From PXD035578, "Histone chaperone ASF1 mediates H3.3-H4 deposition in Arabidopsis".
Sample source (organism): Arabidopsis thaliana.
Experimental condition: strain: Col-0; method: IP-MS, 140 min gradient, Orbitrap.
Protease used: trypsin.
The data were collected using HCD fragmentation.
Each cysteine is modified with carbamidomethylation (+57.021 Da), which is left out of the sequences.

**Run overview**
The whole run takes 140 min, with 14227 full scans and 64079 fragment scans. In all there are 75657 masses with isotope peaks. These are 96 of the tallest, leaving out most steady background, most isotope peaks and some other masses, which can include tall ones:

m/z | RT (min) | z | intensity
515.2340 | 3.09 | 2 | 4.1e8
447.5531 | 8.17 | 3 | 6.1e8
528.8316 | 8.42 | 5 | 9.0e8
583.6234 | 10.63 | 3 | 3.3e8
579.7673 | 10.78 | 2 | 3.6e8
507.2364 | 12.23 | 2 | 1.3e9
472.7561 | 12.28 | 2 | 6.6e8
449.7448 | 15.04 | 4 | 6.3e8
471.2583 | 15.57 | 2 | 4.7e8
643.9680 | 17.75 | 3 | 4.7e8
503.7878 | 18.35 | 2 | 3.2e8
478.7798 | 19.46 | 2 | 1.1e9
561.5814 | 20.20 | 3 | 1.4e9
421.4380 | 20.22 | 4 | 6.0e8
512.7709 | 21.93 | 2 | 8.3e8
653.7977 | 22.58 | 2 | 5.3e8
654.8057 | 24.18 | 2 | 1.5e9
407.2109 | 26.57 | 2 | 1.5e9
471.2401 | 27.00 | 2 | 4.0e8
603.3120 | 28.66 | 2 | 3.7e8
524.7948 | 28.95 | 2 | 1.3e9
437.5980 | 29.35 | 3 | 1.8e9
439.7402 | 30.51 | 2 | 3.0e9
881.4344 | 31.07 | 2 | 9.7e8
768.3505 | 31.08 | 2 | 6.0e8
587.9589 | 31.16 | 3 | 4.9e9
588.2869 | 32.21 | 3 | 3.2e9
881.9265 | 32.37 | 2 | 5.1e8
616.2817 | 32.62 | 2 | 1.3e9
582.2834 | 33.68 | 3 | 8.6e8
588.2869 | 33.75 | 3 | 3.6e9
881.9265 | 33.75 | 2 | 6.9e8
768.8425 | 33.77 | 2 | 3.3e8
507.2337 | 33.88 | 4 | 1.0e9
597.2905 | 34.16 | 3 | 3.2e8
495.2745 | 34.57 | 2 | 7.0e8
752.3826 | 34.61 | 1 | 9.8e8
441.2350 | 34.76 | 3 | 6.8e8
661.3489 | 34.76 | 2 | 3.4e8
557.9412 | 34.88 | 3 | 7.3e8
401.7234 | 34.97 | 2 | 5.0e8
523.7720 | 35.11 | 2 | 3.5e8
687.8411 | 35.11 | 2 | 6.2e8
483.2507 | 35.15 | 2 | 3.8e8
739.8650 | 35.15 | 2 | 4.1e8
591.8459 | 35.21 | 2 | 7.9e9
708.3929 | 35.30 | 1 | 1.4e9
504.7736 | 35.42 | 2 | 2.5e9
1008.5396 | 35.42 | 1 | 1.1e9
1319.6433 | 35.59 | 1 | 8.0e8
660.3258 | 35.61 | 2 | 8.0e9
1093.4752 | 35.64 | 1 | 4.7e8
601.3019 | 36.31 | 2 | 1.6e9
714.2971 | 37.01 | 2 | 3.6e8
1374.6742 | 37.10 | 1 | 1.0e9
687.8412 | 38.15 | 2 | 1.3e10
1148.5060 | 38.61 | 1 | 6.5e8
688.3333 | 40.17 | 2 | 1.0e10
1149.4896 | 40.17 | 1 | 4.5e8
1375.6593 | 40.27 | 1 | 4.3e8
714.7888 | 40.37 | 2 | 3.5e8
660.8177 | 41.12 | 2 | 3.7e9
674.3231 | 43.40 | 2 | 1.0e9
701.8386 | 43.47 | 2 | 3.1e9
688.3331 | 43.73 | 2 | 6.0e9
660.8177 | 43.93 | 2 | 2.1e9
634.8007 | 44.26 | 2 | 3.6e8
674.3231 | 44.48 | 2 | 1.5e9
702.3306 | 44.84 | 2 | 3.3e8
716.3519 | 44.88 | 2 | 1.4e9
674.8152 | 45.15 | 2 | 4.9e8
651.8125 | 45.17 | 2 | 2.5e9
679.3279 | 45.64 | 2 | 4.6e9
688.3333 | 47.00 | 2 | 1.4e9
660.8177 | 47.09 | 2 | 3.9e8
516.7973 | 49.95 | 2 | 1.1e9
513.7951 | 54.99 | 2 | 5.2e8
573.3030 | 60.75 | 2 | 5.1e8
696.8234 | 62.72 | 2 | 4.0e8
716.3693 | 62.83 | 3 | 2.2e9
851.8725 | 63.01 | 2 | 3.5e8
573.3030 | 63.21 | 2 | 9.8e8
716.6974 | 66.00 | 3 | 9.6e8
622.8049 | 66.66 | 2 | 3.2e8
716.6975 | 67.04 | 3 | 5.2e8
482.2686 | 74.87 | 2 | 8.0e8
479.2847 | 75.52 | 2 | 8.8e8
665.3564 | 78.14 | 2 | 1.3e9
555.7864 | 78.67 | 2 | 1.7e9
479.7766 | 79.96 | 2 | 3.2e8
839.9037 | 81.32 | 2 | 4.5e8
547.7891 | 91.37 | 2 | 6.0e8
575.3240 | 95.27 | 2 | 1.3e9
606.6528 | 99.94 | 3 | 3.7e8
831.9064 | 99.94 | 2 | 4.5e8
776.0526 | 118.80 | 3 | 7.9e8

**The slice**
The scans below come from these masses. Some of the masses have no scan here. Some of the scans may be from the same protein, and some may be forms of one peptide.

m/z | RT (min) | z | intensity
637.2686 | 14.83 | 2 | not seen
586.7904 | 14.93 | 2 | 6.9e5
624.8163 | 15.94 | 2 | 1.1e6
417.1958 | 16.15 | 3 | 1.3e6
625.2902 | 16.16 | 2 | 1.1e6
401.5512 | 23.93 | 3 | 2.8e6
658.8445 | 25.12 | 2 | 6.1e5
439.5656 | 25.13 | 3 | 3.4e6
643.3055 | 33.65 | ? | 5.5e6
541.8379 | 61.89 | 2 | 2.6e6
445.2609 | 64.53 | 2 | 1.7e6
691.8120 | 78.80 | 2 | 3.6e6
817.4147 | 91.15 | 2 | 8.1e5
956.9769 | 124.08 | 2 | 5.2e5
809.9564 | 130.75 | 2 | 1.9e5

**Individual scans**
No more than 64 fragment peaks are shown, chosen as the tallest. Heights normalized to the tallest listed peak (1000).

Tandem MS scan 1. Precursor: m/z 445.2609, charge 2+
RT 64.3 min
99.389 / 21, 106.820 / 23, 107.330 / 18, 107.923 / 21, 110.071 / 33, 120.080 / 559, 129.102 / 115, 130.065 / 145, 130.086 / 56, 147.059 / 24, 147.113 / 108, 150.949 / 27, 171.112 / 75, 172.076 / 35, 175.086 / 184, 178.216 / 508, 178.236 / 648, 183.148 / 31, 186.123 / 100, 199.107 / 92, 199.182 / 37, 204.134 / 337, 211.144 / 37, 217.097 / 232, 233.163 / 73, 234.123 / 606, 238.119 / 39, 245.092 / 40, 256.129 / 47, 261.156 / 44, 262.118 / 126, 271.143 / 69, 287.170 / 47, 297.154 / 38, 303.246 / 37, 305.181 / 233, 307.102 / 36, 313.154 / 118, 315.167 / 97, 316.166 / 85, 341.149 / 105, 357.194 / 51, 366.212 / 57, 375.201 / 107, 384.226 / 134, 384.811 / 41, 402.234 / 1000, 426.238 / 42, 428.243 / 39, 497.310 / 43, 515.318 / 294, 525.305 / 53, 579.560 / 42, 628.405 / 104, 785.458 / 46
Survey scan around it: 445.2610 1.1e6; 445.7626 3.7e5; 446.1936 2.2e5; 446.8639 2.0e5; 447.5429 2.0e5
Match: NFLLPTGK - 99%
Source protein: Large ribosomal subunit protein bL9c (RPL9, P25864)
Ion assignments:
99.389 / 21 <n/a>, 106.820 / 23 <n/a>, 107.330 / 18 <n/a>, 107.923 / 21 <n/a>, 110.071 / 33 <n/a>, 120.080 / 559 <imm(F)>, 129.102 / 115 <y1-H2O>, 130.065 / 145 <n/a>, 130.086 / 56 <y1-NH3>, 147.059 / 24 <n/a>, 147.113 / 108 <y1>, 150.949 / 27 <n/a>, 171.112 / 75 <internal PT-CO>, 172.076 / 35 <n/a>, 175.086 / 184 <n/a>, 178.216 / 508 <n/a>, 178.236 / 648 <n/a>, 183.148 / 31 <internal LP-CO>, 186.123 / 100 <y2-H2O>, 199.107 / 92 <internal PT>, 199.182 / 37 <n/a>, 204.134 / 337 <y2>, 211.144 / 37 <internal LP>, 217.097 / 232 <n/a>, 233.163 / 73 <n/a>, 234.123 / 606 <a2>, 238.119 / 39 <internal PTG-H2O>, 245.092 / 40 <b2-NH3>, 256.129 / 47 <internal PTG>, 261.156 / 44 <n/a>, 262.118 / 126 <b2>, 271.143 / 69 <n/a>, 287.170 / 47 <y3-H2O>, 297.154 / 38 <n/a>, 303.246 / 37 <n/a>, 305.181 / 233 <y3>, 307.102 / 36 <n/a>, 313.154 / 118 <n/a>, 315.167 / 97 <n/a>, 316.166 / 85 <n/a>, 341.149 / 105 <n/a>, 357.194 / 51 <b3-H2O>, 366.212 / 57 <n/a>, 375.201 / 107 <b3>, 384.226 / 134 <y4-H2O>, 384.811 / 41 <n/a>, 402.234 / 1000 <y4>, 426.238 / 42 <n/a>, 428.243 / 39 <n/a>, 497.310 / 43 <y5-H2O>, 515.318 / 294 <y5>, 525.305 / 53 <n/a>, 579.560 / 42 <n/a>, 628.405 / 104 <y6>, 785.458 / 46 <n/a>

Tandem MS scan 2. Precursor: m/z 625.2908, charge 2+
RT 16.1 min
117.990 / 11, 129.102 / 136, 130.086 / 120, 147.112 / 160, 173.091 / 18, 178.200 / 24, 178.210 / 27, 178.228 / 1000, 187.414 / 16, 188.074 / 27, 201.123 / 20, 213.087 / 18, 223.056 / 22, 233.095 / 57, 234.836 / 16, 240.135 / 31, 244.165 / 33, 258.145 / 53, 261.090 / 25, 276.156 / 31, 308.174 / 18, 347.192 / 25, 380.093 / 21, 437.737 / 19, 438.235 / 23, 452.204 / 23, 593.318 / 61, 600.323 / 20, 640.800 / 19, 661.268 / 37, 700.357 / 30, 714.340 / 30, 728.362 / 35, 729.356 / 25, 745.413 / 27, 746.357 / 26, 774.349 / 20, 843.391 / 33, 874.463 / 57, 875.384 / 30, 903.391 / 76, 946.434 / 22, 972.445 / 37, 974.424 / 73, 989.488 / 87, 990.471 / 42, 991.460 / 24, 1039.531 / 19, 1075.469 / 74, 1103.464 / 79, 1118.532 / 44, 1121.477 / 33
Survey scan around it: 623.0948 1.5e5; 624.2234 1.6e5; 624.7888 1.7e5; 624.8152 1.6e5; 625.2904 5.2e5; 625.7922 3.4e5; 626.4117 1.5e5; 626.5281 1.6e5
Match: MEDERIEAEK - 99%
Source protein: Large ribosomal subunit protein bL9c (RPL9, P25864)
Ion assignments:
117.990 / 11 <n/a>, 129.102 / 136 <y1-H2O>, 130.086 / 120 <y1-NH3>, 147.112 / 160 <y1>, 173.091 / 18 <n/a>, 178.200 / 24 <n/a>, 178.210 / 27 <n/a>, 178.228 / 1000 <n/a>, 187.414 / 16 <n/a>, 188.074 / 27 <n/a>, 201.123 / 20 <n/a>, 213.087 / 18 <n/a>, 223.056 / 22 <n/a>, 233.095 / 57 <a2>, 234.836 / 16 <n/a>, 240.135 / 31 <n/a>, 244.165 / 33 <n/a>, 258.145 / 53 <y2-H2O>, 261.090 / 25 <b2>, 276.156 / 31 <y2>, 308.174 / 18 <n/a>, 347.192 / 25 <y3>, 380.093 / 21 <n/a>, 437.737 / 19 <y7++>, 438.235 / 23 <n/a>, 452.204 / 23 <b7++>, 593.318 / 61 <n/a>, 600.323 / 20 <n/a>, 640.800 / 19 <n/a>, 661.268 / 37 <b5>, 700.357 / 30 <n/a>, 714.340 / 30 <n/a>, 728.362 / 35 <n/a>, 729.356 / 25 <n/a>, 745.413 / 27 <y6>, 746.357 / 26 <n/a>, 774.349 / 20 <b6>, 843.391 / 33 <n/a>, 874.463 / 57 <y7>, 875.384 / 30 <n/a>, 903.391 / 76 <b7>, 946.434 / 22 <a8>, 972.445 / 37 <n/a>, 974.424 / 73 <b8>, 989.488 / 87 <y8>, 990.471 / 42 <n/a>, 991.460 / 24 <n/a>, 1039.531 / 19 <n/a>, 1075.469 / 74 <a9>, 1103.464 / 79 <b9>, 1118.532 / 44 <y9>, 1121.477 / 33 <n/a>

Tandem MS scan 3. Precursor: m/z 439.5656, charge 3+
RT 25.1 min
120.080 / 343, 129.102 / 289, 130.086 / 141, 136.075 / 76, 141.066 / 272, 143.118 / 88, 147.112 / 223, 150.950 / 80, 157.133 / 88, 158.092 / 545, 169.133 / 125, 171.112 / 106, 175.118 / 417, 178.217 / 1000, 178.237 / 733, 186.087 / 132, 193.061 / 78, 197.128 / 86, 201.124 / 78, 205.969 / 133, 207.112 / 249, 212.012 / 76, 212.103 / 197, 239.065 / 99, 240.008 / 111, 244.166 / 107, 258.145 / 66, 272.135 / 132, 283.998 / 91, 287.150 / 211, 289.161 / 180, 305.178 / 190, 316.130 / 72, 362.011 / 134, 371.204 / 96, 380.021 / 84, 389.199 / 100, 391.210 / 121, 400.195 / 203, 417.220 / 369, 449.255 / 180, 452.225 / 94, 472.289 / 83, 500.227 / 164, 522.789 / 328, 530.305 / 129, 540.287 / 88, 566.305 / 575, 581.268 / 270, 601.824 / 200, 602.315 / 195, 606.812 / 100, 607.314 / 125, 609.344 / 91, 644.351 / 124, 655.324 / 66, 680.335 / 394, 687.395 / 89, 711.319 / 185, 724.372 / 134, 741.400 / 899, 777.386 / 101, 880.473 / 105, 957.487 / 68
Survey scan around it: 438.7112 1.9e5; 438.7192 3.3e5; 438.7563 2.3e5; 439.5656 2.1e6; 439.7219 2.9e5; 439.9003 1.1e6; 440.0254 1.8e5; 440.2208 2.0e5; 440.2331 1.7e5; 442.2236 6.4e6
Match: NASFRPNIQNR - 99%
Source protein: Neurofilament heavy protein (At1g70100, F4I3X3)
Ion assignments:
120.080 / 343 <imm(F)>, 129.102 / 289 <n/a>, 130.086 / 141 <n/a>, 136.075 / 76 <n/a>, 141.066 / 272 <n/a>, 143.118 / 88 <n/a>, 147.112 / 223 <n/a>, 150.950 / 80 <n/a>, 157.133 / 88 <n/a>, 158.092 / 545 <a2>, 169.133 / 125 <n/a>, 171.112 / 106 <n/a>, 175.118 / 417 <y1>, 178.217 / 1000 <n/a>, 178.237 / 733 <n/a>, 186.087 / 132 <b2>, 193.061 / 78 <n/a>, 197.128 / 86 <n/a>, 201.124 / 78 <n/a>, 205.969 / 133 <n/a>, 207.112 / 249 <n/a>, 212.012 / 76 <n/a>, 212.103 / 197 <internal PN>, 239.065 / 99 <n/a>, 240.008 / 111 <n/a>, 244.166 / 107 <n/a>, 258.145 / 66 <n/a>, 272.135 / 132 <y2-NH3>, 283.998 / 91 <n/a>, 287.150 / 211 <n/a>, 289.161 / 180 <y2>, 305.178 / 190 <n/a>, 316.130 / 72 <n/a>, 362.011 / 134 <n/a>, 371.204 / 96 <y6++>, 380.021 / 84 <n/a>, 389.199 / 100 <n/a>, 391.210 / 121 <internal SFR>, 400.195 / 203 <y3-NH3>, 417.220 / 369 <y3>, 449.255 / 180 <y7++>, 452.225 / 94 <n/a>, 472.289 / 83 <n/a>, 500.227 / 164 <n/a>, 522.789 / 328 <y8++>, 530.305 / 129 <y4>, 540.287 / 88 <n/a>, 566.305 / 575 <y9++>, 581.268 / 270 <n/a>, 601.824 / 200 <y10++>, 602.315 / 195 <n/a>, 606.812 / 100 <n/a>, 607.314 / 125 <n/a>, 609.344 / 91 <n/a>, 644.351 / 124 <y5>, 655.324 / 66 <n/a>, 680.335 / 394 <n/a>, 687.395 / 89 <n/a>, 711.319 / 185 <n/a>, 724.372 / 134 <y6-NH3>, 741.400 / 899 <y6>, 777.386 / 101 <n/a>, 880.473 / 105 <y7-NH3>, 957.487 / 68 <n/a>

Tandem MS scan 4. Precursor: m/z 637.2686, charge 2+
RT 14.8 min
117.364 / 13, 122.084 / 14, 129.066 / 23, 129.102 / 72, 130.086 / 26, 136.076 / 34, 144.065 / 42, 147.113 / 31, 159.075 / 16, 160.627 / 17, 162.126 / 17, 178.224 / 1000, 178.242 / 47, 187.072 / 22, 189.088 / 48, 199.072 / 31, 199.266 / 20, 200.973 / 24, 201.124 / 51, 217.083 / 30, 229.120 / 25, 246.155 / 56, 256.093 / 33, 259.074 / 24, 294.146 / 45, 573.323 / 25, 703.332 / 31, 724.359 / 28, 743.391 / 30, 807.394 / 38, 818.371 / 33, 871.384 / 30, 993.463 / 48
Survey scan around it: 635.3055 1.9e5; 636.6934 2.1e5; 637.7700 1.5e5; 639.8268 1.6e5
Match: DTGEM(ox)SETLM(ox)K - 90%
Source protein: Neurofilament heavy protein (At1g70100, F4I3X3)
Ion assignments:
117.364 / 13 <n/a>, 122.084 / 14 <n/a>, 129.066 / 23 <n/a>, 129.102 / 72 <y1-H2O>, 130.086 / 26 <y1-NH3>, 136.076 / 34 <n/a>, 144.065 / 42 <n/a>, 147.113 / 31 <y1>, 159.075 / 16 <n/a>, 160.627 / 17 <n/a>, 162.126 / 17 <n/a>, 178.224 / 1000 <n/a>, 178.242 / 47 <n/a>, 187.072 / 22 <n/a>, 189.088 / 48 <a2>, 199.072 / 31 <b2-H2O>, 199.266 / 20 <n/a>, 200.973 / 24 <n/a>, 201.124 / 51 <n/a>, 217.083 / 30 <b2>, 229.120 / 25 <n/a>, 246.155 / 56 <n/a>, 256.093 / 33 <b3-H2O>, 259.074 / 24 <n/a>, 294.146 / 45 <y2>, 573.323 / 25 <y5-CH4SO>, 703.332 / 31 <n/a>, 724.359 / 28 <y6>, 743.391 / 30 <n/a>, 807.394 / 38 <y7-CH4SO>, 818.371 / 33 <n/a>, 871.384 / 30 <y7>, 993.463 / 48 <y9-CH4SO>

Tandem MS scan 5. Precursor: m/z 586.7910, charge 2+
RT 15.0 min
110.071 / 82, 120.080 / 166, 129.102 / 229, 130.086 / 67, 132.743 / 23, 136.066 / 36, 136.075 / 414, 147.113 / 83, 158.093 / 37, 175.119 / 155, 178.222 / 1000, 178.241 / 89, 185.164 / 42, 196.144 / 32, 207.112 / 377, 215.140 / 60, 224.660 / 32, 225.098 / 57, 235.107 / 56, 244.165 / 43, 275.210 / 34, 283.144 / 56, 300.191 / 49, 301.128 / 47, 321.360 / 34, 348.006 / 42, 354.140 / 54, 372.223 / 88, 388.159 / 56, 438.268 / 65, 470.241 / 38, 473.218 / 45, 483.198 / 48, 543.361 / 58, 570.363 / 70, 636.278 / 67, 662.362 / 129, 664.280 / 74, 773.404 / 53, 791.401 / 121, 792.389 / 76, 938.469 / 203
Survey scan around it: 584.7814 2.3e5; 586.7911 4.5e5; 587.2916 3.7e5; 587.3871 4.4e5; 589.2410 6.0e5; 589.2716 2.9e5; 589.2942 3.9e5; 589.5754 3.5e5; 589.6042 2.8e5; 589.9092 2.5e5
Match: AYFESHYKK - 95%
Source protein: Neurofilament heavy protein (At1g70100, F4I3X3)
Ion assignments:
110.071 / 82 <imm(H)>, 120.080 / 166 <imm(F)>, 129.102 / 229 <y1-H2O>, 130.086 / 67 <y1-NH3>, 132.743 / 23 <n/a>, 136.066 / 36 <n/a>, 136.075 / 414 <imm(Y)>, 147.113 / 83 <y1>, 158.093 / 37 <n/a>, 175.119 / 155 <n/a>, 178.222 / 1000 <n/a>, 178.241 / 89 <n/a>, 185.164 / 42 <n/a>, 196.144 / 32 <n/a>, 207.112 / 377 <a2>, 215.140 / 60 <n/a>, 224.660 / 32 <n/a>, 225.098 / 57 <internal SH>, 235.107 / 56 <b2>, 244.165 / 43 <n/a>, 275.210 / 34 <y2>, 283.144 / 56 <n/a>, 300.191 / 49 <n/a>, 301.128 / 47 <internal HY>, 321.360 / 34 <n/a>, 348.006 / 42 <n/a>, 354.140 / 54 <internal ESH>, 372.223 / 88 <n/a>, 388.159 / 56 <internal SHY>, 438.268 / 65 <y3>, 470.241 / 38 <n/a>, 473.218 / 45 <n/a>, 483.198 / 48 <n/a>, 543.361 / 58 <n/a>, 570.363 / 70 <n/a>, 636.278 / 67 <n/a>, 662.362 / 129 <y5>, 664.280 / 74 <n/a>, 773.404 / 53 <y6-H2O>, 791.401 / 121 <y6>, 792.389 / 76 <n/a>, 938.469 / 203 <y7>

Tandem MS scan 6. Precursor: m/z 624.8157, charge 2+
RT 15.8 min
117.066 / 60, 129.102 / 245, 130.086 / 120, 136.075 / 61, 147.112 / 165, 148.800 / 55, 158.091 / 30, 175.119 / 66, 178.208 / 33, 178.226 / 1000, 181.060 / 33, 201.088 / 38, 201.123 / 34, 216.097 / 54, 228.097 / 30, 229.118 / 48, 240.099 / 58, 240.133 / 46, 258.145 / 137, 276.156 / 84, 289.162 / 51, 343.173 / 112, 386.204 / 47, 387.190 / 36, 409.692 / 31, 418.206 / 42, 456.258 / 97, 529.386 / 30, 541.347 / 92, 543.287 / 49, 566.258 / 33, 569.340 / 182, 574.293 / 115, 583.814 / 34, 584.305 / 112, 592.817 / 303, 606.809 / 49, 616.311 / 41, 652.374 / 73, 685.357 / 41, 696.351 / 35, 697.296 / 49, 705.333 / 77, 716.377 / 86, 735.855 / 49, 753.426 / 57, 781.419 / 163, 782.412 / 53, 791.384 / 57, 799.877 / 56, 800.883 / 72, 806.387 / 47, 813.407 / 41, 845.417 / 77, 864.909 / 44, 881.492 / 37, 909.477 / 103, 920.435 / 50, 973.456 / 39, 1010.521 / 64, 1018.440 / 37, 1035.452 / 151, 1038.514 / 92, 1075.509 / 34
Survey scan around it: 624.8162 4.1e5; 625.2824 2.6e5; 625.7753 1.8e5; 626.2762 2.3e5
Match: RADIIM(ox)EQEK - 99%
Source protein: Neurofilament heavy protein (At1g70100, F4I3X3)
Ion assignments:
117.066 / 60 <n/a>, 129.102 / 245 <y1-H2O>, 130.086 / 120 <y1-NH3>, 136.075 / 61 <n/a>, 147.112 / 165 <y1>, 148.800 / 55 <n/a>, 158.091 / 30 <n/a>, 175.119 / 66 <n/a>, 178.208 / 33 <n/a>, 178.226 / 1000 <n/a>, 181.060 / 33 <n/a>, 201.088 / 38 <n/a>, 201.123 / 34 <n/a>, 216.097 / 54 <n/a>, 228.097 / 30 <n/a>, 229.118 / 48 <n/a>, 240.099 / 58 <n/a>, 240.133 / 46 <n/a>, 258.145 / 137 <y2-H2O>, 276.156 / 84 <y2>, 289.162 / 51 <n/a>, 343.173 / 112 <b3>, 386.204 / 47 <y3-H2O>, 387.190 / 36 <y3-NH3>, 409.692 / 31 <n/a>, 418.206 / 42 <n/a>, 456.258 / 97 <b4>, 529.386 / 30 <n/a>, 541.347 / 92 <a5>, 543.287 / 49 <n/a>, 566.258 / 33 <n/a>, 569.340 / 182 <b5>, 574.293 / 115 <n/a>, 583.814 / 34 <n/a>, 584.305 / 112 <n/a>, 592.817 / 303 <prec-CH4SO++>, 606.809 / 49 <n/a>, 616.311 / 41 <prec-NH3++>, 652.374 / 73 <b6-CH4SO>, 685.357 / 41 <n/a>, 696.351 / 35 <n/a>, 697.296 / 49 <n/a>, 705.333 / 77 <n/a>, 716.377 / 86 <b6>, 735.855 / 49 <n/a>, 753.426 / 57 <n/a>, 781.419 / 163 <b7-CH4SO>, 782.412 / 53 <n/a>, 791.384 / 57 <n/a>, 799.877 / 56 <n/a>, 800.883 / 72 <n/a>, 806.387 / 47 <n/a>, 813.407 / 41 <n/a>, 845.417 / 77 <b7>, 864.909 / 44 <n/a>, 881.492 / 37 <n/a>, 909.477 / 103 <b8-CH4SO>, 920.435 / 50 <n/a>, 973.456 / 39 <n/a>, 1010.521 / 64 <n/a>, 1018.440 / 37 <n/a>, 1035.452 / 151 <n/a>, 1038.514 / 92 <n/a>, 1075.509 / 34 <y9-NH3>

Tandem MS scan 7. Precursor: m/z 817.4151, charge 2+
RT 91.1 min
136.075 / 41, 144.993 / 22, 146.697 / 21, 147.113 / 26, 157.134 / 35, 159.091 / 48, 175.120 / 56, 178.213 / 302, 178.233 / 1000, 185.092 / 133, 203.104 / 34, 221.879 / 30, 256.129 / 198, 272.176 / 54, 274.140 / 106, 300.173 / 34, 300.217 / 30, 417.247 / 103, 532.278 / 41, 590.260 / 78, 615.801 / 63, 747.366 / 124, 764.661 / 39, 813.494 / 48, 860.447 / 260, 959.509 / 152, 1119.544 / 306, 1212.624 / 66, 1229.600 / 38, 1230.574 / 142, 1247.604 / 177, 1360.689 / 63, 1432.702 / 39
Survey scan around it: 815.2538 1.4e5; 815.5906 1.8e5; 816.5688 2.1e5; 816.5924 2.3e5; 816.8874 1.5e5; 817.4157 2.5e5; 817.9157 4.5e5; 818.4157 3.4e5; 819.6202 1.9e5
Match: TTALQCVLNTDIER - 99%
Source protein: ABC transporter F family member 3 (ABCF3, Q8H0V6)
Ion assignments:
136.075 / 41 <n/a>, 144.993 / 22 <n/a>, 146.697 / 21 <n/a>, 147.113 / 26 <n/a>, 157.134 / 35 <n/a>, 159.091 / 48 <n/a>, 175.120 / 56 <y1>, 178.213 / 302 <n/a>, 178.233 / 1000 <n/a>, 185.092 / 133 <b2-H2O>, 203.104 / 34 <b2>, 221.879 / 30 <n/a>, 256.129 / 198 <b3-H2O>, 272.176 / 54 <n/a>, 274.140 / 106 <b3>, 300.173 / 34 <n/a>, 300.217 / 30 <n/a>, 417.247 / 103 <y3>, 532.278 / 41 <y4>, 590.260 / 78 <n/a>, 615.801 / 63 <y10-NH3++>, 747.366 / 124 <y6>, 764.661 / 39 <n/a>, 813.494 / 48 <n/a>, 860.447 / 260 <y7>, 959.509 / 152 <y8>, 1119.544 / 306 <y9>, 1212.624 / 66 <n/a>, 1229.600 / 38 <y10-H2O>, 1230.574 / 142 <y10-NH3>, 1247.604 / 177 <y10>, 1360.689 / 63 <y11>, 1432.702 / 39 <n/a>

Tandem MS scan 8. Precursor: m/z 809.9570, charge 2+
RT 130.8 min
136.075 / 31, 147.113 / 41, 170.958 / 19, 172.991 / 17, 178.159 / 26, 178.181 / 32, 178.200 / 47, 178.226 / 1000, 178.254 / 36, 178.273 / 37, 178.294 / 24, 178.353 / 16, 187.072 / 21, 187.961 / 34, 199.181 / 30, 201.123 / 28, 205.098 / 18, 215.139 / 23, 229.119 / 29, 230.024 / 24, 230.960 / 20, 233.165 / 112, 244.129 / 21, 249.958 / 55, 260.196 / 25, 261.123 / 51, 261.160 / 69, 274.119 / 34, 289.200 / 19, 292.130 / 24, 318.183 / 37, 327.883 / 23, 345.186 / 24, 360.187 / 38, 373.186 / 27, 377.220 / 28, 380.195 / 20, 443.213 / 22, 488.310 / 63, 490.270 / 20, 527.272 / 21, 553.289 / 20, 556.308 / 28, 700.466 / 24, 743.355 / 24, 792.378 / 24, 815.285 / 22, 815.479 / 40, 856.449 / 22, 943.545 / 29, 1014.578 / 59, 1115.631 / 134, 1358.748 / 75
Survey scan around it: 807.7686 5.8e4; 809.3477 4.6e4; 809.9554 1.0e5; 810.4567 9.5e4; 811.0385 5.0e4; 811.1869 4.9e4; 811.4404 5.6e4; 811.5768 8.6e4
Match: IFGSVTAQDLVDIIK - 99%
Source protein: Large ribosomal subunit protein bL9c (RPL9, P25864)
Ion assignments:
136.075 / 31 <n/a>, 147.113 / 41 <y1>, 170.958 / 19 <n/a>, 172.991 / 17 <n/a>, 178.159 / 26 <n/a>, 178.181 / 32 <n/a>, 178.200 / 47 <n/a>, 178.226 / 1000 <n/a>, 178.254 / 36 <n/a>, 178.273 / 37 <n/a>, 178.294 / 24 <n/a>, 178.353 / 16 <n/a>, 187.072 / 21 <n/a>, 187.961 / 34 <n/a>, 199.181 / 30 <n/a>, 201.123 / 28 <n/a>, 205.098 / 18 <n/a>, 215.139 / 23 <n/a>, 229.119 / 29 <n/a>, 230.024 / 24 <n/a>, 230.960 / 20 <n/a>, 233.165 / 112 <a2>, 244.129 / 21 <internal GSV>, 249.958 / 55 <n/a>, 260.196 / 25 <y2>, 261.123 / 51 <n/a>, 261.160 / 69 <b2>, 274.119 / 34 <internal FGS-H2O>, 289.200 / 19 <n/a>, 292.130 / 24 <internal FGS>, 318.183 / 37 <b3>, 327.883 / 23 <n/a>, 345.186 / 24 <n/a>, 360.187 / 38 <n/a>, 373.186 / 27 <n/a>, 377.220 / 28 <n/a>, 380.195 / 20 <n/a>, 443.213 / 22 <internal DLVD>, 488.310 / 63 <y4>, 490.270 / 20 <n/a>, 527.272 / 21 <n/a>, 553.289 / 20 <n/a>, 556.308 / 28 <n/a>, 700.466 / 24 <y6>, 743.355 / 24 <n/a>, 792.378 / 24 <n/a>, 815.285 / 22 <n/a>, 815.479 / 40 <y7>, 856.449 / 22 <n/a>, 943.545 / 29 <y8>, 1014.578 / 59 <y9>, 1115.631 / 134 <y10>, 1358.748 / 75 <y13>

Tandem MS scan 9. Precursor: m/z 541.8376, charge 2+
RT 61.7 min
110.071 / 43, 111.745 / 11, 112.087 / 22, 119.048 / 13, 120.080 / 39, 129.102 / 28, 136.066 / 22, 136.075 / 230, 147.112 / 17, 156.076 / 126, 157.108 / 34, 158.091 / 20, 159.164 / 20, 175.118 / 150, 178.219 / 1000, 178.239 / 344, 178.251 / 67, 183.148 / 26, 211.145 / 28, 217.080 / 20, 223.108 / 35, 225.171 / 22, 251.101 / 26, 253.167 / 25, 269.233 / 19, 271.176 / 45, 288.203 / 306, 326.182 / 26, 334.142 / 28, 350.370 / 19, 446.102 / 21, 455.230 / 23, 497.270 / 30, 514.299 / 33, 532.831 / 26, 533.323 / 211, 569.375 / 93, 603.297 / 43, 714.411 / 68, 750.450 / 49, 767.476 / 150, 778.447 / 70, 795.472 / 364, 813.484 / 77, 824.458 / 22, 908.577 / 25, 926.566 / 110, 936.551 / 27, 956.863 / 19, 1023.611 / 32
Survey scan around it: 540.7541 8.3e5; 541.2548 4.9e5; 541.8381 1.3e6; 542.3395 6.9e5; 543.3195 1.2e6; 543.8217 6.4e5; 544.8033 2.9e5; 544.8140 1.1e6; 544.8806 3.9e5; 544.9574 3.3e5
Match: RLVSLPEIR - 99%
Source protein: Large ribosomal subunit protein bL9c (RPL9, P25864)
Ion assignments:
110.071 / 43 <n/a>, 111.745 / 11 <n/a>, 112.087 / 22 <imm(R-NH3)>, 119.048 / 13 <n/a>, 120.080 / 39 <n/a>, 129.102 / 28 <n/a>, 136.066 / 22 <n/a>, 136.075 / 230 <n/a>, 147.112 / 17 <n/a>, 156.076 / 126 <n/a>, 157.108 / 34 <y1-H2O>, 158.091 / 20 <y1-NH3>, 159.164 / 20 <n/a>, 175.118 / 150 <y1>, 178.219 / 1000 <n/a>, 178.239 / 344 <n/a>, 178.251 / 67 <n/a>, 183.148 / 26 <n/a>, 211.145 / 28 <n/a>, 217.080 / 20 <n/a>, 223.108 / 35 <n/a>, 225.171 / 22 <n/a>, 251.101 / 26 <n/a>, 253.167 / 25 <b2-NH3>, 269.233 / 19 <n/a>, 271.176 / 45 <y2-NH3>, 288.203 / 306 <y2>, 326.182 / 26 <n/a>, 334.142 / 28 <n/a>, 350.370 / 19 <n/a>, 446.102 / 21 <n/a>, 455.230 / 23 <n/a>, 497.270 / 30 <y4-NH3>, 514.299 / 33 <y4>, 532.831 / 26 <prec-H2O++>, 533.323 / 211 <prec-NH3++>, 569.375 / 93 <b5>, 603.297 / 43 <n/a>, 714.411 / 68 <y6>, 750.450 / 49 <n/a>, 767.476 / 150 <a7>, 778.447 / 70 <b7-NH3>, 795.472 / 364 <b7>, 813.484 / 77 <y7>, 824.458 / 22 <n/a>, 908.577 / 25 <n/a>, 926.566 / 110 <y8>, 936.551 / 27 <n/a>, 956.863 / 19 <n/a>, 1023.611 / 32 <n/a>

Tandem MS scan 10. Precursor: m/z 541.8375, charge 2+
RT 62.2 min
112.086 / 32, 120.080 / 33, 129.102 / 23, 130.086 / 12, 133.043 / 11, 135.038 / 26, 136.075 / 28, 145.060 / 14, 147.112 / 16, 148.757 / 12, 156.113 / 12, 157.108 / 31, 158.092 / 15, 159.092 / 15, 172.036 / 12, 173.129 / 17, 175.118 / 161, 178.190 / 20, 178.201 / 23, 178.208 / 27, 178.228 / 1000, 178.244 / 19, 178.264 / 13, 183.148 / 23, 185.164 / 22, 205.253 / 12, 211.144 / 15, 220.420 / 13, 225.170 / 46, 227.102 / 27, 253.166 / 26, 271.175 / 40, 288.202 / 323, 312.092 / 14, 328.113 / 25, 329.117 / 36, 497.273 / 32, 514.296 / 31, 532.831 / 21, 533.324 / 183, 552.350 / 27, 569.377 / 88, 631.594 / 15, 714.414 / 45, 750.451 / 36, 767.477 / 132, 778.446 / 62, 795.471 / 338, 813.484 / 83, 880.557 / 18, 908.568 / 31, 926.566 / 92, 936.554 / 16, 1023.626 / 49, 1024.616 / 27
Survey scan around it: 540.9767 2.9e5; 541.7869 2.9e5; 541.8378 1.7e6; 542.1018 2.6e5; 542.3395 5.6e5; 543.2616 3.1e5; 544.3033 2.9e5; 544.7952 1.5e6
The same precursor as scan 9 and at about the same time. Recurring here: scan 9's b5, b7, y1, y2, y4, y6, y7 and y8.
Match: RLVSLPEIR - 99%
Source protein: Large ribosomal subunit protein bL9c (RPL9, P25864)
Ion assignments:
112.086 / 32 <imm(R-NH3)>, 120.080 / 33 <n/a>, 129.102 / 23 <n/a>, 130.086 / 12 <n/a>, 133.043 / 11 <n/a>, 135.038 / 26 <n/a>, 136.075 / 28 <n/a>, 145.060 / 14 <n/a>, 147.112 / 16 <n/a>, 148.757 / 12 <n/a>, 156.113 / 12 <n/a>, 157.108 / 31 <y1-H2O>, 158.092 / 15 <y1-NH3>, 159.092 / 15 <n/a>, 172.036 / 12 <n/a>, 173.129 / 17 <n/a>, 175.118 / 161 <y1>, 178.190 / 20 <n/a>, 178.201 / 23 <n/a>, 178.208 / 27 <n/a>, 178.228 / 1000 <n/a>, 178.244 / 19 <n/a>, 178.264 / 13 <n/a>, 183.148 / 23 <internal LP-CO>, 185.164 / 22 <n/a>, 205.253 / 12 <n/a>, 211.144 / 15 <internal LP>, 220.420 / 13 <n/a>, 225.170 / 46 <n/a>, 227.102 / 27 <internal PE>, 253.166 / 26 <b2-NH3>, 271.175 / 40 <y2-NH3>, 288.202 / 323 <y2>, 312.092 / 14 <n/a>, 328.113 / 25 <n/a>, 329.117 / 36 <n/a>, 497.273 / 32 <y4-NH3>, 514.296 / 31 <y4>, 532.831 / 21 <prec-H2O++>, 533.324 / 183 <prec-NH3++>, 552.350 / 27 <b5-NH3>, 569.377 / 88 <b5>, 631.594 / 15 <n/a>, 714.414 / 45 <y6>, 750.451 / 36 <n/a>, 767.477 / 132 <a7>, 778.446 / 62 <b7-NH3>, 795.471 / 338 <b7>, 813.484 / 83 <y7>, 880.557 / 18 <n/a>, 908.568 / 31 <n/a>, 926.566 / 92 <y8>, 936.554 / 16 <n/a>, 1023.626 / 49 <n/a>, 1024.616 / 27 <n/a>

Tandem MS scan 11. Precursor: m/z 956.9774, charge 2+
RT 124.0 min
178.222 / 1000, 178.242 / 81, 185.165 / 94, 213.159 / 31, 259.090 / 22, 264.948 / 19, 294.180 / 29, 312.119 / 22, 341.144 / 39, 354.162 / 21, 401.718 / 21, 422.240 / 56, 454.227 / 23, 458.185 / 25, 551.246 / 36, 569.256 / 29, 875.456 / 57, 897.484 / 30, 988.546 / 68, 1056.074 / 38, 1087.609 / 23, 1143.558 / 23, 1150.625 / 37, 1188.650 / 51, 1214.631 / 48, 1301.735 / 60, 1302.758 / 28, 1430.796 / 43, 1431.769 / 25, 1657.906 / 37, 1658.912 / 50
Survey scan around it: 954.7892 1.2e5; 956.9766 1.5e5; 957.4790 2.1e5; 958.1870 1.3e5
Match: EEAQQLAM(ox)VFQTVGAFK - 90%
Source protein: Large ribosomal subunit protein bL9c (RPL9, P25864)
Ion assignments:
178.222 / 1000 <n/a>, 178.242 / 81 <n/a>, 185.165 / 94 <n/a>, 213.159 / 31 <n/a>, 259.090 / 22 <b2>, 264.948 / 19 <n/a>, 294.180 / 29 <y2>, 312.119 / 22 <b3-H2O>, 341.144 / 39 <n/a>, 354.162 / 21 <n/a>, 401.718 / 21 <n/a>, 422.240 / 56 <y4>, 454.227 / 23 <n/a>, 458.185 / 25 <b4>, 551.246 / 36 <n/a>, 569.256 / 29 <n/a>, 875.456 / 57 <n/a>, 897.484 / 30 <y8>, 988.546 / 68 <n/a>, 1056.074 / 38 <n/a>, 1087.609 / 23 <n/a>, 1143.558 / 23 <n/a>, 1150.625 / 37 <y11-CH4SO>, 1188.650 / 51 <n/a>, 1214.631 / 48 <y11>, 1301.735 / 60 <n/a>, 1302.758 / 28 <n/a>, 1430.796 / 43 <n/a>, 1431.769 / 25 <n/a>, 1657.906 / 37 <n/a>, 1658.912 / 50 <n/a>

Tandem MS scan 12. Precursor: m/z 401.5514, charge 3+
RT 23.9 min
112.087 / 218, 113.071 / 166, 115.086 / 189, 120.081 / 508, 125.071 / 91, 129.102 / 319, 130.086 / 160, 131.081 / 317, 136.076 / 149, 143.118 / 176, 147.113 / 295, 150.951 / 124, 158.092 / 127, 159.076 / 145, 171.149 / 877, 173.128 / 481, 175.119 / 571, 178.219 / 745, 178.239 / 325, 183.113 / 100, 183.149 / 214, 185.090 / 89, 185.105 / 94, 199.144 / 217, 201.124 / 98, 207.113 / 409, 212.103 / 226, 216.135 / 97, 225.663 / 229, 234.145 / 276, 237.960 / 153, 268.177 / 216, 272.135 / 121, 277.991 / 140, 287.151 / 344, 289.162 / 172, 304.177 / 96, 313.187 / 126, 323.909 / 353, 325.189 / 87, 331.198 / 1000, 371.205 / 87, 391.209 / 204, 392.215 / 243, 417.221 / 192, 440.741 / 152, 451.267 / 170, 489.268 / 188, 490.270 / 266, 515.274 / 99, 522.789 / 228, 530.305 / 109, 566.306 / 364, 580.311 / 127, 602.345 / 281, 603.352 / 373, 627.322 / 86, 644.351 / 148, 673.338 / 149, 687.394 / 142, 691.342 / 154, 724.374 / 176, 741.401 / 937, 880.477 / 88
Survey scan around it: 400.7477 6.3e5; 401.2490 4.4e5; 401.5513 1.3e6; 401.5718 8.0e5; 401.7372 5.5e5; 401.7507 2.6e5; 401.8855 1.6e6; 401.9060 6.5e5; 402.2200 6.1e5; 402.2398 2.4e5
Against scan 3, the neutral mass is about 114.04 Da lighter. The peaks in common include scan 3's y2, y3, y4, y5, y6, y6++, y8++ and y9++.
Match: ASFRPNIQNR - 99%
Source protein: Neurofilament heavy protein (At1g70100, F4I3X3)
Ion assignments:
112.087 / 218 <imm(R-NH3)>, 113.071 / 166 <n/a>, 115.086 / 189 <n/a>, 120.081 / 508 <imm(F)>, 125.071 / 91 <n/a>, 129.102 / 319 <n/a>, 130.086 / 160 <n/a>, 131.081 / 317 <a2>, 136.076 / 149 <n/a>, 143.118 / 176 <n/a>, 147.113 / 295 <n/a>, 150.951 / 124 <n/a>, 158.092 / 127 <y1-NH3>, 159.076 / 145 <b2>, 171.149 / 877 <n/a>, 173.128 / 481 <n/a>, 175.119 / 571 <y1>, 178.219 / 745 <n/a>, 178.239 / 325 <n/a>, 183.113 / 100 <n/a>, 183.149 / 214 <n/a>, 185.090 / 89 <n/a>, 185.105 / 94 <n/a>, 199.144 / 217 <n/a>, 201.124 / 98 <n/a>, 207.113 / 409 <n/a>, 212.103 / 226 <n/a>, 216.135 / 97 <n/a>, 225.663 / 229 <n/a>, 234.145 / 276 <n/a>, 237.960 / 153 <n/a>, 268.177 / 216 <n/a>, 272.135 / 121 <y2-NH3>, 277.991 / 140 <n/a>, 287.151 / 344 <n/a>, 289.162 / 172 <y2>, 304.177 / 96 <n/a>, 313.187 / 126 <n/a>, 323.909 / 353 <n/a>, 325.189 / 87 <internal PNI>, 331.198 / 1000 <n/a>, 371.205 / 87 <y6++>, 391.209 / 204 <internal SFR>, 392.215 / 243 <n/a>, 417.221 / 192 <y3>, 440.741 / 152 <y7-NH3++>, 451.267 / 170 <n/a>, 489.268 / 188 <n/a>, 490.270 / 266 <n/a>, 515.274 / 99 <internal FRPN>, 522.789 / 228 <y8++>, 530.305 / 109 <y4>, 566.306 / 364 <y9++>, 580.311 / 127 <n/a>, 602.345 / 281 <n/a>, 603.352 / 373 <n/a>, 627.322 / 86 <y5-NH3>, 644.351 / 148 <y5>, 673.338 / 149 <b6>, 687.394 / 142 <n/a>, 691.342 / 154 <n/a>, 724.374 / 176 <y6-NH3>, 741.401 / 937 <y6>, 880.477 / 88 <y7-NH3>

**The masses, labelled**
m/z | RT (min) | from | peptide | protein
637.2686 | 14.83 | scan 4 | DTGEM(ox)SETLM(ox)K | Neurofilament heavy protein (F4I3X3)
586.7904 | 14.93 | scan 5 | AYFESHYKK | Neurofilament heavy protein (F4I3X3)
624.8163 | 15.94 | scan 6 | RADIIM(ox)EQEK | Neurofilament heavy protein (F4I3X3)
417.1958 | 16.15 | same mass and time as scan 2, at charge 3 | MEDERIEAEK | RPL9
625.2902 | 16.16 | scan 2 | MEDERIEAEK | RPL9
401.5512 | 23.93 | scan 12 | ASFRPNIQNR | Neurofilament heavy protein (F4I3X3)
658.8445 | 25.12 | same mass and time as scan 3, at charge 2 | NASFRPNIQNR | Neurofilament heavy protein (F4I3X3)
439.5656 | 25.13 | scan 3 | NASFRPNIQNR | Neurofilament heavy protein (F4I3X3)
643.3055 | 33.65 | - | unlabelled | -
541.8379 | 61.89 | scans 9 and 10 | RLVSLPEIR | RPL9
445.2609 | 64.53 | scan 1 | NFLLPTGK | RPL9
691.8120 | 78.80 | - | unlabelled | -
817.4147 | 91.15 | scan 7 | TTALQCVLNTDIER | ABCF3
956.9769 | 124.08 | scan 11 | EEAQQLAM(ox)VFQTVGAFK | RPL9
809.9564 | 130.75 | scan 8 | IFGSVTAQDLVDIIK | RPL9

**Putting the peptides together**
- Scans 1, 2, 8, 9, 10 and 11: 5 peptides of Large ribosomal subunit protein bL9c (RPL9, P25864). These scans cover residues 77-84, 98-107, 112-128, 139-153 and 163-171 of its 197 residues.
- Scans 3, 4, 5, 6 and 12: 5 peptides of Neurofilament heavy protein (At1g70100, F4I3X3). These scans cover residues 70-78, 83-92, 97-107 and 215-225 of its 504 residues.